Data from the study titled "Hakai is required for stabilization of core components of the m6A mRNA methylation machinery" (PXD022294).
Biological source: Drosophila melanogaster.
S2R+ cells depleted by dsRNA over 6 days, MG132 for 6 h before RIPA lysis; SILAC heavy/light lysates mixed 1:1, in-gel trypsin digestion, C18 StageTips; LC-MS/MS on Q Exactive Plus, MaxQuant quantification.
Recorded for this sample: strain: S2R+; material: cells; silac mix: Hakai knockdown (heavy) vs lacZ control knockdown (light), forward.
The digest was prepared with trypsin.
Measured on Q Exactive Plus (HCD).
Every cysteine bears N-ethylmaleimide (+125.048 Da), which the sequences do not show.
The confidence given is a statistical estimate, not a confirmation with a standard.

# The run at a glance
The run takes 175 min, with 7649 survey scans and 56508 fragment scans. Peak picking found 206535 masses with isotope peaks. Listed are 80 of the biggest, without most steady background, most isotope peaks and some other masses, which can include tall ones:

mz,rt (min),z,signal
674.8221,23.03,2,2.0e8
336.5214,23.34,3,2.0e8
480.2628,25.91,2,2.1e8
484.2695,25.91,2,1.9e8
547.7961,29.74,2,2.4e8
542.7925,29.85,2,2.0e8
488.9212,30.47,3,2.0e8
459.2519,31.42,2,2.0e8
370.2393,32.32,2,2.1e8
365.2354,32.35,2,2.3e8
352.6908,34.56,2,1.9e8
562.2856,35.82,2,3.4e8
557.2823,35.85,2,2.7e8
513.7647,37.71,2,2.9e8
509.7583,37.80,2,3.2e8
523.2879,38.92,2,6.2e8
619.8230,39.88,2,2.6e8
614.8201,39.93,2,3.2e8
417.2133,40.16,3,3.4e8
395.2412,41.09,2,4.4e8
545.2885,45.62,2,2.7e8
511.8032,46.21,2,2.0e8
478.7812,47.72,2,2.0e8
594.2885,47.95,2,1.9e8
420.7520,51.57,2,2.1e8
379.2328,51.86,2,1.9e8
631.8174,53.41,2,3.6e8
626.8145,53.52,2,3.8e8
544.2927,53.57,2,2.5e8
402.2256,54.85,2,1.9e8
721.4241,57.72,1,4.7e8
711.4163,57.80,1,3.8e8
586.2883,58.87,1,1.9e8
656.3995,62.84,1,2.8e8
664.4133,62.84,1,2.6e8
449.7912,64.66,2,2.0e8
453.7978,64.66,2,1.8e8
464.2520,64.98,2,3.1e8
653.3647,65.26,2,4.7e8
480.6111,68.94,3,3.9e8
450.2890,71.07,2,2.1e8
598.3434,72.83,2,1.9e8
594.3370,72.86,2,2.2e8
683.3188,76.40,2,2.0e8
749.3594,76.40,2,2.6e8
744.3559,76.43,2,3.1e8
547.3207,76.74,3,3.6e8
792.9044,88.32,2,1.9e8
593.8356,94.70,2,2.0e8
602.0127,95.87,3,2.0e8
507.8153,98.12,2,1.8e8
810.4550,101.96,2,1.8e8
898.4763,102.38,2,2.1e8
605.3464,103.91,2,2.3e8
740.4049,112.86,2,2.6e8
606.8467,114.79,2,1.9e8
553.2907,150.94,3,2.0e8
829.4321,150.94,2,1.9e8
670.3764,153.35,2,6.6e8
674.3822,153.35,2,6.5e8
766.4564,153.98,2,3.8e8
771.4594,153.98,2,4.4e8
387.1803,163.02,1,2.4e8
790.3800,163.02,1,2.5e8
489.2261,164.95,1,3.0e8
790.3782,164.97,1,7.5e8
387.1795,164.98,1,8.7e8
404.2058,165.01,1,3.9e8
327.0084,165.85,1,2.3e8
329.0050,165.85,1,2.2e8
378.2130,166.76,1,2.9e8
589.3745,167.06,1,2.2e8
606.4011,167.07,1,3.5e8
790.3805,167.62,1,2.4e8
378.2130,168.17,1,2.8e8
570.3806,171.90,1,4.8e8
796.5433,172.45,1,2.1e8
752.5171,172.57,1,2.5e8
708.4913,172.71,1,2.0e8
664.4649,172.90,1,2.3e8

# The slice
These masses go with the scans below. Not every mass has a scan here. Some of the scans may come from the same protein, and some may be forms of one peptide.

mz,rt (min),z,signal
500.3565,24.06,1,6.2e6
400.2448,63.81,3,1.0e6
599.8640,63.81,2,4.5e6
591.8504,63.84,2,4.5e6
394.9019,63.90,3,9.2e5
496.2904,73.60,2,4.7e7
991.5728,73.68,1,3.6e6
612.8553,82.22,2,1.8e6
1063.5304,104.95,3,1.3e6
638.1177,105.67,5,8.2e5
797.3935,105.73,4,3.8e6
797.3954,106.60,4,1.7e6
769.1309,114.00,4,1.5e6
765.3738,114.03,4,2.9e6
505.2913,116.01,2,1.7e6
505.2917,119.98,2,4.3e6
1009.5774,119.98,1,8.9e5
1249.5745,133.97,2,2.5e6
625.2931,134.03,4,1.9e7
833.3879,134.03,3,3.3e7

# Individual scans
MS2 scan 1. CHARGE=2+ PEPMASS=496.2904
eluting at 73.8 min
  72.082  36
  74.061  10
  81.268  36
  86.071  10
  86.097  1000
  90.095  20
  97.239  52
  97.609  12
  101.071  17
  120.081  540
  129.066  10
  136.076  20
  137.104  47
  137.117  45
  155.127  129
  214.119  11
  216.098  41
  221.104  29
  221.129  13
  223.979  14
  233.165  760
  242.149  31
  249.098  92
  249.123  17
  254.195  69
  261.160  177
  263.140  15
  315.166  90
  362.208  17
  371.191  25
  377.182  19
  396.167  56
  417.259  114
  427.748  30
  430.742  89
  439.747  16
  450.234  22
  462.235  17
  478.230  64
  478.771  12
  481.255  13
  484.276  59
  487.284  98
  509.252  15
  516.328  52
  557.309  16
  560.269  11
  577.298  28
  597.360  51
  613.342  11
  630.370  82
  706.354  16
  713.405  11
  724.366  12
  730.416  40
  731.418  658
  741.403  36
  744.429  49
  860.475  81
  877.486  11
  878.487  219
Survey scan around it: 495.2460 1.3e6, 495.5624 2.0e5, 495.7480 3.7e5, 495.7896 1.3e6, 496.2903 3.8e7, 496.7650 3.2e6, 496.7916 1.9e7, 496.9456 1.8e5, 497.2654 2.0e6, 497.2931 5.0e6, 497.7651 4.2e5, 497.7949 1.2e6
Assigned peaks:
- imm V, 72.082
- imm T, 74.061
- imm L/I, 86.097
- imm F, 120.081
- imm Y, 136.076
- y1-H2O, 137.117
- y1, 155.127
- internal NV, 214.119
- internal TN, 216.098
- internal FT-CO, 221.129
- a2, 233.165
- internal FT, 249.123
- y2, 254.195
- b2, 261.160
- internal VY, 263.140
- internal TNV, 315.166
- b3, 362.208
- internal NVY, 377.182
- y3, 417.259
- y7-H2O²⁺, 430.742
- y7²⁺, 439.747
- internal FTNV, 462.235
- internal TNVY, 478.230
- precursor-H2O²⁺, 487.284
- y4, 516.328
- b5-H2O, 557.309
- y5-NH3, 613.342
- y5, 630.370
- y6-H2O, 713.405
- y6, 731.418
- y7-H2O, 860.475
- y7, 878.487
Peptide: LFTNVYVK(+8.01)
Conf.: high
Source protein: Polyadenylate-binding protein (pAbp, P21187)

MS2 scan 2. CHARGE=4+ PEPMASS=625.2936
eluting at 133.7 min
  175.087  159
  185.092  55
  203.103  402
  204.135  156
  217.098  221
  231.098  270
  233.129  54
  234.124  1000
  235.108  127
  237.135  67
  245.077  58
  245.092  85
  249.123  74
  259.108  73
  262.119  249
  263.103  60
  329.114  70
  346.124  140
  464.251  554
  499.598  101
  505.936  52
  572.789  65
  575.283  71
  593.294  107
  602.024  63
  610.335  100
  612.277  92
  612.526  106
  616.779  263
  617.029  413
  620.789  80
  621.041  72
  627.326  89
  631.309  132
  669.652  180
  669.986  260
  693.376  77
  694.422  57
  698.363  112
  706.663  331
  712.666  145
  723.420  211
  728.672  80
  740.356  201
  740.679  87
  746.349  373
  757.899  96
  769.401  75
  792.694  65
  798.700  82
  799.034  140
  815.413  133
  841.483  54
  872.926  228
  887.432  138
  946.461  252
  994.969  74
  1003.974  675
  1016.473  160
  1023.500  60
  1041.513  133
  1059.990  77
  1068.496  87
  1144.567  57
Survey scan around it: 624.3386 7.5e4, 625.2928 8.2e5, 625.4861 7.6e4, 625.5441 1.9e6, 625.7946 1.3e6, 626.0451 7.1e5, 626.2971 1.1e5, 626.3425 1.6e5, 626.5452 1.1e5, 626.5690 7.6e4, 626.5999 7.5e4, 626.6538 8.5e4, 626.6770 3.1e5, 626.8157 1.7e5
Assigned peaks:
- internal TE-CO, 203.103
- y2, 204.135
- internal TE, 231.098
- a2, 234.124
- internal DF-CO, 235.108
- internal ED, 245.077
- b2-NH3, 245.092
- internal FT, 249.123
- b2, 262.119
- internal DF, 263.103
- internal TED, 346.124
- y4, 464.251
- y9²⁺, 572.789
- y5-H2O, 575.283
- y5, 593.294
- precursor-H2O⁴⁺, 620.789
- precursor-NH3⁴⁺, 621.041
- y15³⁺, 631.309
- y16³⁺, 669.652
- y16³⁺+i, 669.986
- y11²⁺, 693.376
- y17³⁺, 712.666
- y6, 740.356
- y18³⁺, 746.349
- y12²⁺, 757.899
- y13²⁺, 815.413
- y14²⁺, 872.926
- y7, 887.432
- y15²⁺, 946.461
- y16-H2O²⁺, 994.969
- y16²⁺, 1003.974
- y8, 1016.473
- y17-NH3²⁺, 1059.990
- y17²⁺, 1068.496
- y9, 1144.567
Peptide: NFTEDFDDEKLKEFFEPYGK
Conf.: high
Source protein: Polyadenylate-binding protein (pAbp, P21187)

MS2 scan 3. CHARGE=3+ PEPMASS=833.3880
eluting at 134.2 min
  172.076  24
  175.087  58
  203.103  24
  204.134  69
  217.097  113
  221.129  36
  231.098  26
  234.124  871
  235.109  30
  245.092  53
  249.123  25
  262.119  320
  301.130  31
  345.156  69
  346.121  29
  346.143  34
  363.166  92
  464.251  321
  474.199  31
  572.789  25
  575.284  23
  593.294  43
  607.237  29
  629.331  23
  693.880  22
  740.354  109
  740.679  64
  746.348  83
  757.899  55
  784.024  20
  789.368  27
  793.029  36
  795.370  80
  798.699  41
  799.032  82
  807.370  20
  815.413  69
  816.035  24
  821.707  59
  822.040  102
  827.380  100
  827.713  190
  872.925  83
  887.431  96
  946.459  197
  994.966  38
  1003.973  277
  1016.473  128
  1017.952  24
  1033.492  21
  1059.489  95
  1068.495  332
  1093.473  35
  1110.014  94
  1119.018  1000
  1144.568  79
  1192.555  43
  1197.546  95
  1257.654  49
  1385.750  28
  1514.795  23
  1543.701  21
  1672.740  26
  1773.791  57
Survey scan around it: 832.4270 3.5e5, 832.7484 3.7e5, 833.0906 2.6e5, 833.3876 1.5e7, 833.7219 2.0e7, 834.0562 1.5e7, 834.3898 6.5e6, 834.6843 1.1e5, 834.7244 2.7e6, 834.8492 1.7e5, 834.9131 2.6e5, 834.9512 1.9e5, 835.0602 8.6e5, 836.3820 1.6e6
The same neutral mass as scan 2, in a different charge state and at about the same time. Shared peaks include scan 2's y9²⁺, y12²⁺, y13²⁺, y14²⁺, y15²⁺, y16²⁺, y17²⁺ and y18³⁺.
Assigned peaks:
- internal TE-CO, 203.103
- y2, 204.134
- internal FT-CO, 221.129
- internal TE, 231.098
- a2, 234.124
- b2-NH3, 245.092
- internal FT, 249.123
- b2, 262.119
- b3-H2O, 345.156
- b3-NH3, 346.143
- b3, 363.166
- y4, 464.251
- b4-H2O, 474.199
- y9²⁺, 572.789
- y5-H2O, 575.284
- y5, 593.294
- b5, 607.237
- y10²⁺, 629.331
- y18³⁺, 746.348
- y12²⁺, 757.899
- y19³⁺, 795.370
- y13²⁺, 815.413
- precursor-H2O³⁺, 827.380
- precursor-NH3³⁺, 827.713
- y14²⁺, 872.925
- y7, 887.431
- y15²⁺, 946.459
- y16-H2O²⁺, 994.966
- y16²⁺, 1003.973
- y8, 1016.473
- b16²⁺, 1017.952
- y17-H2O²⁺, 1059.489
- y17²⁺, 1068.495
- y18-H2O²⁺, 1110.014
- y18²⁺, 1119.018
- y9, 1144.568
- y19²⁺, 1192.555
- y10, 1257.654
- y11, 1385.750
- y12, 1514.795
Peptide: NFTEDFDDEKLKEFFEPYGK
Conf.: high
Source protein: Polyadenylate-binding protein (pAbp, P21187)

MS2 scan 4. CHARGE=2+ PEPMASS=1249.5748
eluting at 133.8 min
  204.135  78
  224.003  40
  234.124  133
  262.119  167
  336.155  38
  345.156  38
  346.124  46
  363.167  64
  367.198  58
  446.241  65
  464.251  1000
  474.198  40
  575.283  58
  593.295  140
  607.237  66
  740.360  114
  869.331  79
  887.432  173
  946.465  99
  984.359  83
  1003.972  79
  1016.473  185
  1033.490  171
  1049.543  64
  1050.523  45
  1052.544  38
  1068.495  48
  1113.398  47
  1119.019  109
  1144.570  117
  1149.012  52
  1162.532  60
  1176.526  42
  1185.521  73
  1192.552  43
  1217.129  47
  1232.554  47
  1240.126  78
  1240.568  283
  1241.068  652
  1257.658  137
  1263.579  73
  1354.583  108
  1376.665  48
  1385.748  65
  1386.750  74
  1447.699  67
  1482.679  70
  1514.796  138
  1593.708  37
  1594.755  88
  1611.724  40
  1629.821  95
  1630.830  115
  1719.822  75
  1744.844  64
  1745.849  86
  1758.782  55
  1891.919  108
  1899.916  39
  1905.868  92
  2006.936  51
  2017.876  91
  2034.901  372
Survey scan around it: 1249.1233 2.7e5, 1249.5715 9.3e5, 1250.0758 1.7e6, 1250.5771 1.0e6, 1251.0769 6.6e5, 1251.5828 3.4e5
Same neutral mass as scan 3, in a different charge state and at about the same time. The peaks in common include scan 3's y10, y11, y12, y15²⁺, y16²⁺, y17²⁺, y18²⁺ and y19²⁺.
Assigned peaks:
- y2, 204.135
- a2, 234.124
- b2, 262.119
- b3-H2O, 345.156
- internal TED, 346.124
- b3, 363.167
- y3, 367.198
- y4-H2O, 446.241
- y4, 464.251
- b4-H2O, 474.198
- y5-H2O, 575.283
- y5, 593.295
- b5, 607.237
- y6, 740.360
- b7, 869.331
- y7, 887.432
- y15²⁺, 946.465
- b8, 984.359
- y16²⁺, 1003.972
- y8, 1016.473
- y17²⁺, 1068.495
- b9, 1113.398
- y18²⁺, 1119.019
- y9, 1144.570
- b19²⁺, 1176.526
- y19²⁺, 1192.552
- precursor-H2O²⁺, 1240.568
- precursor-NH3²⁺, 1241.068
- y10, 1257.658
- b11, 1354.583
- y11, 1385.748
- y11+i, 1386.750
- b12, 1482.679
- y12, 1514.796
- b13-H2O, 1593.708
- b13, 1611.724
- y13, 1629.821
- y13+i, 1630.830
- y14, 1744.844
- y14+i, 1745.849
- b14, 1758.782
- y15, 1891.919
- b15, 1905.868
- y16, 2006.936
- b16-NH3, 2017.876
- b16, 2034.901
Peptide: NFTEDFDDEKLKEFFEPYGK
Conf.: high
Source protein: Polyadenylate-binding protein (pAbp, P21187)

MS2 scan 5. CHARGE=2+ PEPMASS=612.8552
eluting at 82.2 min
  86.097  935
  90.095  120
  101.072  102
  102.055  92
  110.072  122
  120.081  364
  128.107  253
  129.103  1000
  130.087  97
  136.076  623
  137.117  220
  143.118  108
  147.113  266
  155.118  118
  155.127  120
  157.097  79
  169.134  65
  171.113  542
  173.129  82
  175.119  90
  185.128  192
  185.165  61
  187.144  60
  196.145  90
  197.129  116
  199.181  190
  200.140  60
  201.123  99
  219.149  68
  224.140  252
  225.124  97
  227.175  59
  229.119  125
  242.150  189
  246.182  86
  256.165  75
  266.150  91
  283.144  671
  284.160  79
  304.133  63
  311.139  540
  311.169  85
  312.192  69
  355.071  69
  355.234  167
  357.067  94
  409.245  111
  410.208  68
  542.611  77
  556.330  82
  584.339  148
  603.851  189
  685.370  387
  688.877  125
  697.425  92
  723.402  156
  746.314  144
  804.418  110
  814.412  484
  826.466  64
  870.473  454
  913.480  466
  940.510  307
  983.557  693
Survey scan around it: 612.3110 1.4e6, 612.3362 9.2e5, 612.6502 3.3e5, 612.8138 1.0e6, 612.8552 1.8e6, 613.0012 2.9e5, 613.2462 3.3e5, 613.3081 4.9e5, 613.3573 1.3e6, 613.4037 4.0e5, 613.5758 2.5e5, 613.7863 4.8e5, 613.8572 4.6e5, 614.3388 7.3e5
Assigned peaks:
- imm L/I, 86.097
- imm F, 120.081
- y1-H2O, 129.103
- y1-NH3, 130.087
- imm Y, 136.076
- y1, 147.113
- b2-H2O, 224.140
- b2-NH3, 225.124
- b2, 242.150
- y2, 246.182
- b3, 355.234
- y3, 409.245
- y9²⁺, 556.330
- precursor-H2O²⁺, 603.851
- y6, 723.402
- y7, 870.473
- y8, 983.557
Peptide: (+42.01)-AKLFTNVYVK
Conf.: fairly high
Source protein: Polyadenylate-binding protein (pAbp, P21187)

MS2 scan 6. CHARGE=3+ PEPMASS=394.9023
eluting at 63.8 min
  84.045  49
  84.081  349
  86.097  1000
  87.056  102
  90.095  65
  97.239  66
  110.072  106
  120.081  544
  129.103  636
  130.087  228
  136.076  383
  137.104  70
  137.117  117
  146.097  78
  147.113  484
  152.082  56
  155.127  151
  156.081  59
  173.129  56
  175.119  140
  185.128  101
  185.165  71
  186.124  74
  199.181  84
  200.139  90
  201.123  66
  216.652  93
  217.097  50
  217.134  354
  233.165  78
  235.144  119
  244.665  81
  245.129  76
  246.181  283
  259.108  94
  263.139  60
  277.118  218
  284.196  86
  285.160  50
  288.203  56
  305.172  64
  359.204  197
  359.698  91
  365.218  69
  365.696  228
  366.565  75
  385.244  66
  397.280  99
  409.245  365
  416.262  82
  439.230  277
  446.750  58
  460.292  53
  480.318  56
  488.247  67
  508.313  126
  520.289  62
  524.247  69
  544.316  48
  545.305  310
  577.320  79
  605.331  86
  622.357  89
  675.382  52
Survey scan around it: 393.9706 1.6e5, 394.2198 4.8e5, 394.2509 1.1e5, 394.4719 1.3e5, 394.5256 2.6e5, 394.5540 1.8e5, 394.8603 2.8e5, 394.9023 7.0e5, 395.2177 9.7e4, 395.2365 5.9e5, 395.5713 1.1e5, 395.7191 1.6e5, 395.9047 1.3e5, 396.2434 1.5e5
Relative to scan 5, this peptide measures about 42.01 Da lighter. The peaks in common include scan 5's y1, y2 and y3. Moved by the same mass: that scan's b2 to 200.139.
Assigned peaks:
- imm K-NH3, 84.081
- imm L/I, 86.097
- imm N, 87.056
- imm F, 120.081
- y1-H2O, 129.103
- y1-NH3, 130.087
- imm Y, 136.076
- y1, 147.113
- b2, 200.139
- y2, 246.181
- y3, 409.245
- b4, 460.292
- y4, 508.313
- b5-NH3, 544.316
- y5-NH3, 605.331
- y5, 622.357
- b6, 675.382
Peptide: AKLFTNVYVK
Conf.: high
Source protein: Polyadenylate-binding protein (pAbp, P21187)

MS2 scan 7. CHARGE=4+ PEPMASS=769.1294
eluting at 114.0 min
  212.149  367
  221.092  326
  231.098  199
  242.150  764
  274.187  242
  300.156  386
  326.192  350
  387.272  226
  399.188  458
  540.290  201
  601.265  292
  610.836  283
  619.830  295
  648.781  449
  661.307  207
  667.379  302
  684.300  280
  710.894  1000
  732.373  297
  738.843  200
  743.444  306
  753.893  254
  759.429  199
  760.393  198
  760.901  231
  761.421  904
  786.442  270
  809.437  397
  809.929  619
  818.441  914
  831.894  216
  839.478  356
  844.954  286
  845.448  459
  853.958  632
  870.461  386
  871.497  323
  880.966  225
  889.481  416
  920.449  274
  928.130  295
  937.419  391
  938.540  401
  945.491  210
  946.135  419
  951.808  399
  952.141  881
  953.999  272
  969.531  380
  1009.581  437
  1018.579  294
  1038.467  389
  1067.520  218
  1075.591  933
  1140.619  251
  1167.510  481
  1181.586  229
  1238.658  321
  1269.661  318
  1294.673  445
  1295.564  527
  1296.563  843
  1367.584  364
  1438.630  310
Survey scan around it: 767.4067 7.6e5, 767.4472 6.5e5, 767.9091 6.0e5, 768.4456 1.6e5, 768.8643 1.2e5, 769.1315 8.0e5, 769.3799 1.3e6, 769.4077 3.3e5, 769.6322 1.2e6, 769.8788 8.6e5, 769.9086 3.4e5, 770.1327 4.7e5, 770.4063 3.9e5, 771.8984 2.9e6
Assigned peaks:
- y2, 212.149
- b2, 221.092
- internal ET, 231.098
- y3, 326.192
- y11²⁺, 610.836
- b11²⁺, 648.781
- b6, 661.307
- y12²⁺, 667.379
- b12²⁺, 684.300
- y13²⁺, 710.894
- y14²⁺, 761.421
- y15-CH4SO²⁺, 786.442
- y15-H2O²⁺, 809.437
- y15-NH3²⁺, 809.929
- y15²⁺, 818.441
- y16-H2O²⁺, 844.954
- y16-NH3²⁺, 845.448
- y16²⁺, 853.958
- y8, 870.461
- y17-NH3²⁺, 880.966
- y17²⁺, 889.481
- b8, 937.419
- y18-NH3²⁺, 945.491
- y26³⁺, 951.808
- y26³⁺+i, 952.141
- y18²⁺, 953.999
- y9, 969.531
- b9, 1038.467
- b10, 1167.510
- b11, 1296.563
- b12, 1367.584
- b13, 1438.630
Peptide: GYGFVHFETEEAANTSIDK(+8.01)VNGM(+15.99)LLNGK(+8.01)
Conf.: high
Source protein: Polyadenylate-binding protein (pAbp, P21187)

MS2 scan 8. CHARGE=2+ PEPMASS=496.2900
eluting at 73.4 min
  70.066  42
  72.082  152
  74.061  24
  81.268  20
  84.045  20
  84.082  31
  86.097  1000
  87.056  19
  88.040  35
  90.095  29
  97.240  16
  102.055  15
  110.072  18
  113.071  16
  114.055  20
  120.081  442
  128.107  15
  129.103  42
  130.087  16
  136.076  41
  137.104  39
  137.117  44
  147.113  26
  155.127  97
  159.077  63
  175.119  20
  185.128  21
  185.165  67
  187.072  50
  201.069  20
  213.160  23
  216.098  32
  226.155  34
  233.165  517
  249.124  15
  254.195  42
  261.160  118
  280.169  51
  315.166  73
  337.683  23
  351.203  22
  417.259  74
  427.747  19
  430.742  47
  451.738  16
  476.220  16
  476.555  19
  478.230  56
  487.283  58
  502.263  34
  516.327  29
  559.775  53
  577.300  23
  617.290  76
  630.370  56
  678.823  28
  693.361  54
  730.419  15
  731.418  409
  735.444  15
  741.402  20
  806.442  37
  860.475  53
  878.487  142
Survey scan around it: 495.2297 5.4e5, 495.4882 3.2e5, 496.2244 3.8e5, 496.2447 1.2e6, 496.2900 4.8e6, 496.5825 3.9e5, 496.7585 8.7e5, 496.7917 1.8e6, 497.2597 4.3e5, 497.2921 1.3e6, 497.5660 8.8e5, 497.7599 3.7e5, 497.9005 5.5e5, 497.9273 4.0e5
The same precursor as scan 1 and at about the same time. The peaks in common include scan 1's b2, y1, y2, y3, y4, y5, y6 and y7.
Assigned peaks:
- imm V, 72.082
- imm T, 74.061
- imm L/I, 86.097
- imm N, 87.056
- imm F, 120.081
- imm Y, 136.076
- y1-H2O, 137.117
- y1, 155.127
- internal TN, 216.098
- a2, 233.165
- internal FT, 249.124
- y2, 254.195
- b2, 261.160
- internal TNV, 315.166
- y3, 417.259
- y7-H2O²⁺, 430.742
- internal TNVY, 478.230
- precursor-H2O²⁺, 487.283
- y4, 516.327
- y5, 630.370
- y6, 731.418
- y7-H2O, 860.475
- y7, 878.487
Peptide: LFTNVYVK(+8.01)
Conf.: high
Source protein: Polyadenylate-binding protein (pAbp, P21187)

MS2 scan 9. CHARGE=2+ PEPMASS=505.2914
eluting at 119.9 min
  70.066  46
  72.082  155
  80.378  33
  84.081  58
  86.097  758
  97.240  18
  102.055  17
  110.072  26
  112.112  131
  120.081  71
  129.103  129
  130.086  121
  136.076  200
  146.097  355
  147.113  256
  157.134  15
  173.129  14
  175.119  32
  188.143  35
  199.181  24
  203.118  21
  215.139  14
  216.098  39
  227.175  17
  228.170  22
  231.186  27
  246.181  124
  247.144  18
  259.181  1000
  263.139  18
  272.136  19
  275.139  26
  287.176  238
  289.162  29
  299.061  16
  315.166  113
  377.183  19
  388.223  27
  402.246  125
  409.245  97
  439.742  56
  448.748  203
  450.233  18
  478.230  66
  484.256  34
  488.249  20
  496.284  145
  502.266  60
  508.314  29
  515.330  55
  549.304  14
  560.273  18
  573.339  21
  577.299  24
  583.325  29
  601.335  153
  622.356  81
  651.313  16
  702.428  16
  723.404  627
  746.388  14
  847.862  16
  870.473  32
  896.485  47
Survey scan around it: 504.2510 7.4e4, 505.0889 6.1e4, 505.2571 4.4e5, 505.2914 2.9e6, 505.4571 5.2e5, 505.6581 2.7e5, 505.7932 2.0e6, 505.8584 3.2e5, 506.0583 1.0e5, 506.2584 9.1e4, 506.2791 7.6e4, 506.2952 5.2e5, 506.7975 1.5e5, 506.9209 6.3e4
Compared with scan 6, this peptide measures about 173.12 Da lighter. The peaks in common include that scan's y1, y2, y3, y4 and y5. Moved by the same mass: that scan's b4 to 287.176 (b2 here), b6 to 502.266 (b4 here).
Assigned peaks:
- imm V, 72.082
- imm K-NH3, 84.081
- imm L/I, 86.097
- a1, 112.112
- imm F, 120.081
- y1-H2O, 129.103
- y1-NH3, 130.086
- imm Y, 136.076
- y1, 147.113
- internal TN, 216.098
- y2-H2O, 228.170
- y2, 246.181
- a2, 259.181
- internal VY, 263.139
- b2, 287.176
- internal TNV, 315.166
- internal NVY, 377.183
- b3, 388.223
- y3, 409.245
- internal TNVY, 478.230
- b4-H2O, 484.256
- precursor-H2O²⁺, 496.284
- b4, 502.266
- y4, 508.314
- a5, 573.339
- b5-H2O, 583.325
- b5, 601.335
- y5, 622.356
- y6, 723.404
- b6-H2O, 746.388
- y7, 870.473
Peptide: (+26.02)-LFTNVYVK
Conf.: fairly high
Source protein: Polyadenylate-binding protein (pAbp, P21187)

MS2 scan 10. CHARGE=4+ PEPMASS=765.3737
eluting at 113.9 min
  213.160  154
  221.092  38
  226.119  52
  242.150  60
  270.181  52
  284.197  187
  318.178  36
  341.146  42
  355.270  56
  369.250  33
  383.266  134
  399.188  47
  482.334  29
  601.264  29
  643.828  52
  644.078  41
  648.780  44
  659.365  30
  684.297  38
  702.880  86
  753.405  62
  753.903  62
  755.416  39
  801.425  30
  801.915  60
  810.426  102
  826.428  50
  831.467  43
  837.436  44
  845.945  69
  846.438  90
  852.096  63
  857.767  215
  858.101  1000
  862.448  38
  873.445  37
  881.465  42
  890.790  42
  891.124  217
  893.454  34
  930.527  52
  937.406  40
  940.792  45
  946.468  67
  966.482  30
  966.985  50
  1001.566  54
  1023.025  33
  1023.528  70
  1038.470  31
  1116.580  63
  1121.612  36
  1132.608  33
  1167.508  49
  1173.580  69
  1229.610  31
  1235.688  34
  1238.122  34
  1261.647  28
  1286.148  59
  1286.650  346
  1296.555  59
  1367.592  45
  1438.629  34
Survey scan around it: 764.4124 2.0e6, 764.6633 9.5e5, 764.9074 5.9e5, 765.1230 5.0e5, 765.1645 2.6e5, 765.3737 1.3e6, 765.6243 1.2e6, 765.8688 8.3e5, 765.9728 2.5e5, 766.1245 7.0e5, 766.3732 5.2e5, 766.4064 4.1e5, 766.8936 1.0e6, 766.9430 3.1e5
Assigned peaks:
- b2, 221.092
- y3, 318.178
- b11²⁺, 648.780
- y12²⁺, 659.365
- b12²⁺, 684.297
- y13²⁺, 702.880
- y14²⁺, 753.405
- y14²⁺+i, 753.903
- y15-H2O²⁺, 801.425
- y15-NH3²⁺, 801.915
- y15²⁺, 810.426
- y16-NH3²⁺, 837.436
- y16²⁺, 845.945
- y8, 862.448
- y17²⁺, 881.465
- y26³⁺, 946.468
- b9, 1038.470
- b10, 1167.508
- b11, 1296.555
- b12, 1367.592
- b13, 1438.629
Peptide: GYGFVHFETEEAANTSIDKVNGM(+15.99)LLNGK via the M+1 peak
Conf.: fairly high
Source protein: Polyadenylate-binding protein (pAbp, P21187)

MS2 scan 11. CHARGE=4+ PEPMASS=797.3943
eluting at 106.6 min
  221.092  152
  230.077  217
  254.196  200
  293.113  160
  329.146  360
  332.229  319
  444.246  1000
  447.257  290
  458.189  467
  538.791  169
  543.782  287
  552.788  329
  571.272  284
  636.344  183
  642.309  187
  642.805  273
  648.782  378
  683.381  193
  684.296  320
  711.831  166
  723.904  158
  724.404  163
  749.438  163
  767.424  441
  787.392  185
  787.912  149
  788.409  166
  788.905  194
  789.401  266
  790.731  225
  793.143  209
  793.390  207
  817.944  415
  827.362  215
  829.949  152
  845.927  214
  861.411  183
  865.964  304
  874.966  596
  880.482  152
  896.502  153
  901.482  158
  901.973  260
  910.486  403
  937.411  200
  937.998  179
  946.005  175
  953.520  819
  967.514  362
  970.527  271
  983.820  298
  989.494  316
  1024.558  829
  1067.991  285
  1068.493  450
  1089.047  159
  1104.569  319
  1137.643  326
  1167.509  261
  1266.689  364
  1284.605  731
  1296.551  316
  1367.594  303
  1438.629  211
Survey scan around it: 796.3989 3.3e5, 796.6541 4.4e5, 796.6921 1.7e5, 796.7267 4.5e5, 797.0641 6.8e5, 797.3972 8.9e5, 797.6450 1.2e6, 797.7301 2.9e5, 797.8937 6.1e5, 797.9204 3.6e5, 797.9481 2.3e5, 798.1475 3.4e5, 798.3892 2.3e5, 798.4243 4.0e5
Relative to scan 7, this peptide measures about 113.06 Da heavier. The peaks in common include that scan's b2, b10, b11, b11²⁺, b12, b12²⁺ and b13. Moved by the same mass, divided by the ion's charge: that scan's y12²⁺ to 723.904 (y13²⁺ here), y13²⁺ to 767.424 (y14²⁺ here), y14²⁺ to 817.944 (y15²⁺ here), y15²⁺ to 874.966 (y16²⁺ here), y16²⁺ to 910.486 (y17²⁺ here).
Assigned peaks:
- b2, 221.092
- y3, 332.229
- internal SIDK, 444.246
- y4, 447.257
- b11²⁺, 648.782
- b12²⁺, 684.296
- y13²⁺, 723.904
- y13²⁺+i, 724.404
- y14²⁺, 767.424
- precursor-NH3⁴⁺, 793.143
- precursor-NH3⁴⁺+i, 793.390
- y15²⁺, 817.944
- b15²⁺, 827.362
- y16-H2O²⁺, 865.964
- y16²⁺, 874.966
- y17-H2O²⁺, 901.482
- y17-NH3²⁺, 901.973
- y17²⁺, 910.486
- y18²⁺, 946.005
- y27³⁺, 989.494
- b10, 1167.509
- b11, 1296.551
- b12, 1367.594
- b13, 1438.629
Peptide: GYGFVHFETEEAANTSIDKVNGM(+15.99)LLN(+0.98)GKK
Conf.: fairly high
Source protein: Polyadenylate-binding protein (pAbp, P21187)

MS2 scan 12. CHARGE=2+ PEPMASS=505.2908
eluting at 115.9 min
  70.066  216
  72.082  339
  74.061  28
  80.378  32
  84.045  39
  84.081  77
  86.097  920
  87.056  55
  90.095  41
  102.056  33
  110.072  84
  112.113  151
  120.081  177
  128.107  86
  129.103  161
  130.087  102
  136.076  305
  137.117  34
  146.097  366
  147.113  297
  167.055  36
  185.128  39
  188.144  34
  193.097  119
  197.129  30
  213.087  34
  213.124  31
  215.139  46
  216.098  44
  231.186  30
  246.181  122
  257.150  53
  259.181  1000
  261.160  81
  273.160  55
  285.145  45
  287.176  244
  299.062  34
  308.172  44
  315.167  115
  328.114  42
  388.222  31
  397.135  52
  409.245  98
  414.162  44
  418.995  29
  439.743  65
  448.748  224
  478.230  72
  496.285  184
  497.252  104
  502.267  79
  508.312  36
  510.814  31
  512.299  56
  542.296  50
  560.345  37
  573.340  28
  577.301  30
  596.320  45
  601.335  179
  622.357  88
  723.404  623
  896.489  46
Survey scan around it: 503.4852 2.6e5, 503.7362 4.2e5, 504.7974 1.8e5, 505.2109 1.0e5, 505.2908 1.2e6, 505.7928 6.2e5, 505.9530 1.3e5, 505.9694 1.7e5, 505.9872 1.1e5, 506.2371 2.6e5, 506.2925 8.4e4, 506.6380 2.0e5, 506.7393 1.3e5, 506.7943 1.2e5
Assigned peaks: none made
Peptide: not identified

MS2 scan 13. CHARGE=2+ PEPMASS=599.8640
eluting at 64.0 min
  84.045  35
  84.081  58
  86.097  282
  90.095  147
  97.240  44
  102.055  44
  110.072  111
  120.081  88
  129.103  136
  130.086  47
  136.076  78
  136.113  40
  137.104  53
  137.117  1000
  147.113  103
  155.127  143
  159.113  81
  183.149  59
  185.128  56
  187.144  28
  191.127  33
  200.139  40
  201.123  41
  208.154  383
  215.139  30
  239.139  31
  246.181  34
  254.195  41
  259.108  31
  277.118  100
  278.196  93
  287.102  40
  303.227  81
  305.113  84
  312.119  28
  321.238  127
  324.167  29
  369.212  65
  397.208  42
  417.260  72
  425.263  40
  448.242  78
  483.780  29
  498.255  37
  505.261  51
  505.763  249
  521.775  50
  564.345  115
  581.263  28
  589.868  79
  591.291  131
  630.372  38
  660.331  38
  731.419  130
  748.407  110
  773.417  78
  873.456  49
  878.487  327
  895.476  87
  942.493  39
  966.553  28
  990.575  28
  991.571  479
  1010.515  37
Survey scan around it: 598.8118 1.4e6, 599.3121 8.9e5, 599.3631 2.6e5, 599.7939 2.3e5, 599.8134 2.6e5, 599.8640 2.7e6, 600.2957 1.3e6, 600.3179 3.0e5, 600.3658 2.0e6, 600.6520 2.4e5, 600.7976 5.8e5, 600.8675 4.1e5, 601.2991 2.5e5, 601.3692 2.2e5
Against scan 1, the neutral mass is about 207.15 Da heavier. The peaks in common include that scan's y1, y2, y3, y5, y6 and y7.
Assigned peaks:
- imm L/I, 86.097
- imm F, 120.081
- imm Y, 136.076
- y1-H2O, 137.117
- y1, 155.127
- b2-NH3, 191.127
- b2, 208.154
- y2, 254.195
- b3-H2O, 303.227
- b3, 321.238
- y3, 417.260
- y9²⁺, 564.345
- y5, 630.372
- y6, 731.419
- y7, 878.487
- y8, 991.571
Peptide: AK(+8.01)LFTNVYVK(+8.01)
Conf.: high
Source protein: Polyadenylate-binding protein (pAbp, P21187)

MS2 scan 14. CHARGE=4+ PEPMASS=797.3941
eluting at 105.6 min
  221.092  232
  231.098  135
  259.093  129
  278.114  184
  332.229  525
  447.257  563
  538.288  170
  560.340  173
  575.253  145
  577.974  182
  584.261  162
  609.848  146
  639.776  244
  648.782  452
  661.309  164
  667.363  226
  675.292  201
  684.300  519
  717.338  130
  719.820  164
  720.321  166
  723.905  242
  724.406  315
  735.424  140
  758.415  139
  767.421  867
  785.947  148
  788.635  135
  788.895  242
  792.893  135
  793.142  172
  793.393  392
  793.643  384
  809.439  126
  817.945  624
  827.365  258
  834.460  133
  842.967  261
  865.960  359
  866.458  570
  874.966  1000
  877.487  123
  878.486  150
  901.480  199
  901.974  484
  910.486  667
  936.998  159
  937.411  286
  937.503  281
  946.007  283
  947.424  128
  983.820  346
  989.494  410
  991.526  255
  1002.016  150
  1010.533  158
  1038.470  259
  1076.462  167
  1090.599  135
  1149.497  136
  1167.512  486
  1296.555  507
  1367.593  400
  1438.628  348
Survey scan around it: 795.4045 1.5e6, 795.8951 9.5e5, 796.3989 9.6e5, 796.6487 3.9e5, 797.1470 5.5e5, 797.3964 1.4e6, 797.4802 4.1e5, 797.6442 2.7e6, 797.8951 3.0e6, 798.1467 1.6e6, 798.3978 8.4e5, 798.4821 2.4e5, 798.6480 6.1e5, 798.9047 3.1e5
Same precursor as scan 11. Shared peaks include scan 11's y4, y13²⁺, y14²⁺, y15²⁺, y16²⁺, y17²⁺, y18²⁺ and y27³⁺.
Assigned peaks:
- b2, 221.092
- internal ET, 231.098
- internal EE, 259.093
- b3, 278.114
- y3, 332.229
- y4, 447.257
- y5, 560.340
- b10-H2O²⁺, 575.253
- b10²⁺, 584.261
- y11²⁺, 609.848
- b11-H2O²⁺, 639.776
- b11²⁺, 648.782
- b6, 661.309
- y12²⁺, 667.363
- b12-H2O²⁺, 675.292
- b12²⁺, 684.300
- b13²⁺, 719.820
- b13²⁺+i, 720.321
- y13²⁺, 723.905
- y13²⁺+i, 724.406
- y14-CH4SO²⁺, 735.424
- y14-H2O²⁺, 758.415
- y14²⁺, 767.421
- y15-CH4SO²⁺, 785.947
- precursor-H2O⁴⁺, 792.893
- precursor-NH3⁴⁺, 793.142
- precursor-NH3⁴⁺+i, 793.393
- precursor-NH3⁴⁺+2i, 793.643
- y15²⁺, 817.945
- b15²⁺, 827.365
- y16-CH4SO²⁺, 842.967
- y16-H2O²⁺, 865.960
- y16-NH3²⁺, 866.458
- y16²⁺, 874.966
- y8, 877.487
- y17-CH4SO²⁺, 878.486
- y17-H2O²⁺, 901.480
- y17-NH3²⁺, 901.974
- y17²⁺, 910.486
- y18-H2O²⁺, 936.998
- y18-H2O²⁺+i, 937.503
- y18²⁺, 946.007
- y27³⁺, 989.494
- y9, 991.526
- y19-NH3²⁺, 1002.016
- y19²⁺, 1010.533
- b9, 1038.470
- y10, 1090.599
- b10-H2O, 1149.497
- b10, 1167.512
- b11, 1296.555
- b12, 1367.593
- b13, 1438.628
Peptide: GYGFVHFETEEAANTSIDKVNGM(+15.99)LLN(+0.98)GKK
Conf.: high
Source protein: Polyadenylate-binding protein (pAbp, P21187)

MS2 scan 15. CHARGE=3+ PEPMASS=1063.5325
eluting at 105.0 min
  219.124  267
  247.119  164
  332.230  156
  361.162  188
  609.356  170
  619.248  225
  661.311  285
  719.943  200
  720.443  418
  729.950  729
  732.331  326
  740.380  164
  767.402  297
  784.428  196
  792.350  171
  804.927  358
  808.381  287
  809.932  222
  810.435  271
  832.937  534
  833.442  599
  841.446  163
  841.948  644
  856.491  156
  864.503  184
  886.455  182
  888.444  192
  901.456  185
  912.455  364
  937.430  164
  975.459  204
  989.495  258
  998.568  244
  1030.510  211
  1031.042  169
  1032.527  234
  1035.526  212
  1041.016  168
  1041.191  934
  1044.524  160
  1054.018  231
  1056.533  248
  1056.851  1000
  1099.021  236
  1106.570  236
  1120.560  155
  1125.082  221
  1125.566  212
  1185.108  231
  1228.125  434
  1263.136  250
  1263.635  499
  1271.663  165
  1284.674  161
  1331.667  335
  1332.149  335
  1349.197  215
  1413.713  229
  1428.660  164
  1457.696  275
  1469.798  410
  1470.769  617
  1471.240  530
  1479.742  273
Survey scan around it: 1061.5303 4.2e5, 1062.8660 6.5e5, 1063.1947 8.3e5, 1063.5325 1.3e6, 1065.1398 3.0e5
Assigned peaks:
- y3, 332.230
- y11²⁺, 609.356
- b6, 661.311
- b7, 808.381
- b8, 937.430
- precursor-CH4SO³⁺, 1041.191
- precursor-H2O³⁺, 1056.533
- precursor-NH3³⁺, 1056.851
- y21²⁺, 1125.082
- y23²⁺, 1263.136
- y23²⁺+i, 1263.635
- y24²⁺, 1331.667
Peptide: GYGFVHFETEEAANTSIDKVNGM(+15.99)LLNGKK via the M+3 peak
Conf.: low
Source protein: Polyadenylate-binding protein (pAbp, P21187), if the peptide is right

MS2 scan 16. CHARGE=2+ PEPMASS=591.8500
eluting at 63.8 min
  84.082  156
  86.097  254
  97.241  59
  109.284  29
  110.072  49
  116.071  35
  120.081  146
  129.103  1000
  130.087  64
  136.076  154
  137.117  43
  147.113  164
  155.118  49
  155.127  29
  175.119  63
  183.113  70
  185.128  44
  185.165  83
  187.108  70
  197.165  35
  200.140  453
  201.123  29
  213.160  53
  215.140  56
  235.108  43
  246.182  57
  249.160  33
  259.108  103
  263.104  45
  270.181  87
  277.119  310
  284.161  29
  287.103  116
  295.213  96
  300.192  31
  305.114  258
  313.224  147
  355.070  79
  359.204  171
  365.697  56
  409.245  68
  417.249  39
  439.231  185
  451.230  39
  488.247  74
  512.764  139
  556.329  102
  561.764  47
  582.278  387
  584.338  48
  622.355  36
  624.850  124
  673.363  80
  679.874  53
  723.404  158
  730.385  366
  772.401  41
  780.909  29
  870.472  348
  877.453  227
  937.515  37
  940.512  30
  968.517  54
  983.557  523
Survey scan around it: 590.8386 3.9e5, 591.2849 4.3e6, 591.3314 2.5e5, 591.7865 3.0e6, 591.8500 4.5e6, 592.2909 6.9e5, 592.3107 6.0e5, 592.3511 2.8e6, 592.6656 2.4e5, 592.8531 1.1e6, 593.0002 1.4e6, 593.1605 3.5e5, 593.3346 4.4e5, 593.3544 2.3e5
The same neutral mass as scan 6, at another charge and at about the same time. The peaks in common include that scan's b2, y1, y2, y3 and y5.
Assigned peaks:
- imm K-NH3, 84.082
- imm L/I, 86.097
- imm F, 120.081
- y1-H2O, 129.103
- y1-NH3, 130.087
- imm Y, 136.076
- y1, 147.113
- b2-NH3, 183.113
- b2, 200.140
- y2, 246.182
- b3-H2O, 295.213
- b3, 313.224
- y3, 409.245
- y9²⁺, 556.329
- y5, 622.355
- y6, 723.404
- y7, 870.472
- b8, 937.515
- y8, 983.557
Peptide: AKLFTNVYVK
Conf.: high
Source protein: Polyadenylate-binding protein (pAbp, P21187)

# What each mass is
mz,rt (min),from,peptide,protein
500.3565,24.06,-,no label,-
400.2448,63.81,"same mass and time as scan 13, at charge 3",AK(+8.01)LFTNVYVK(+8.01),pAbp
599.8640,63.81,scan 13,AK(+8.01)LFTNVYVK(+8.01),pAbp
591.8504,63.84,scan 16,AKLFTNVYVK,pAbp
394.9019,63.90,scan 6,AKLFTNVYVK,pAbp
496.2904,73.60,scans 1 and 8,LFTNVYVK(+8.01),pAbp
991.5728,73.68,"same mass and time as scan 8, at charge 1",LFTNVYVK(+8.01),pAbp
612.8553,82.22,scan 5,(+42.01)-AKLFTNVYVK,pAbp
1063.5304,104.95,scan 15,GYGFVHFETEEAANTSIDKVNGM(+15.99)LLNGKK via the M+3 peak (uncertain),"pAbp, if the peptide is right"
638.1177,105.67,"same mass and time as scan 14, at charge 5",GYGFVHFETEEAANTSIDKVNGM(+15.99)LLN(+0.98)GKK,pAbp
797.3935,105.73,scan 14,GYGFVHFETEEAANTSIDKVNGM(+15.99)LLN(+0.98)GKK,pAbp
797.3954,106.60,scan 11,GYGFVHFETEEAANTSIDKVNGM(+15.99)LLN(+0.98)GKK,pAbp
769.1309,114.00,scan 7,GYGFVHFETEEAANTSIDK(+8.01)VNGM(+15.99)LLNGK(+8.01),pAbp
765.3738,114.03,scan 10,GYGFVHFETEEAANTSIDKVNGM(+15.99)LLNGK via the M+1 peak,pAbp
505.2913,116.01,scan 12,no label,-
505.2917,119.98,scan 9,(+26.02)-LFTNVYVK,pAbp
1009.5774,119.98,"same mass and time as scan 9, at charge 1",(+26.02)-LFTNVYVK,pAbp
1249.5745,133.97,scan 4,NFTEDFDDEKLKEFFEPYGK,pAbp
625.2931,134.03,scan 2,NFTEDFDDEKLKEFFEPYGK,pAbp
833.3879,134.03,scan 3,NFTEDFDDEKLKEFFEPYGK,pAbp

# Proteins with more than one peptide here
- Scans 1, 2, 3, 4, 5, 6, 7, 8, 9, 10, 11, 13, 14 and 16: 5 peptides of Polyadenylate-binding protein (pAbp, P21187). These scans cover residues 131-159 and 179-208 of its 634 residues. Scan 15 may belong here too.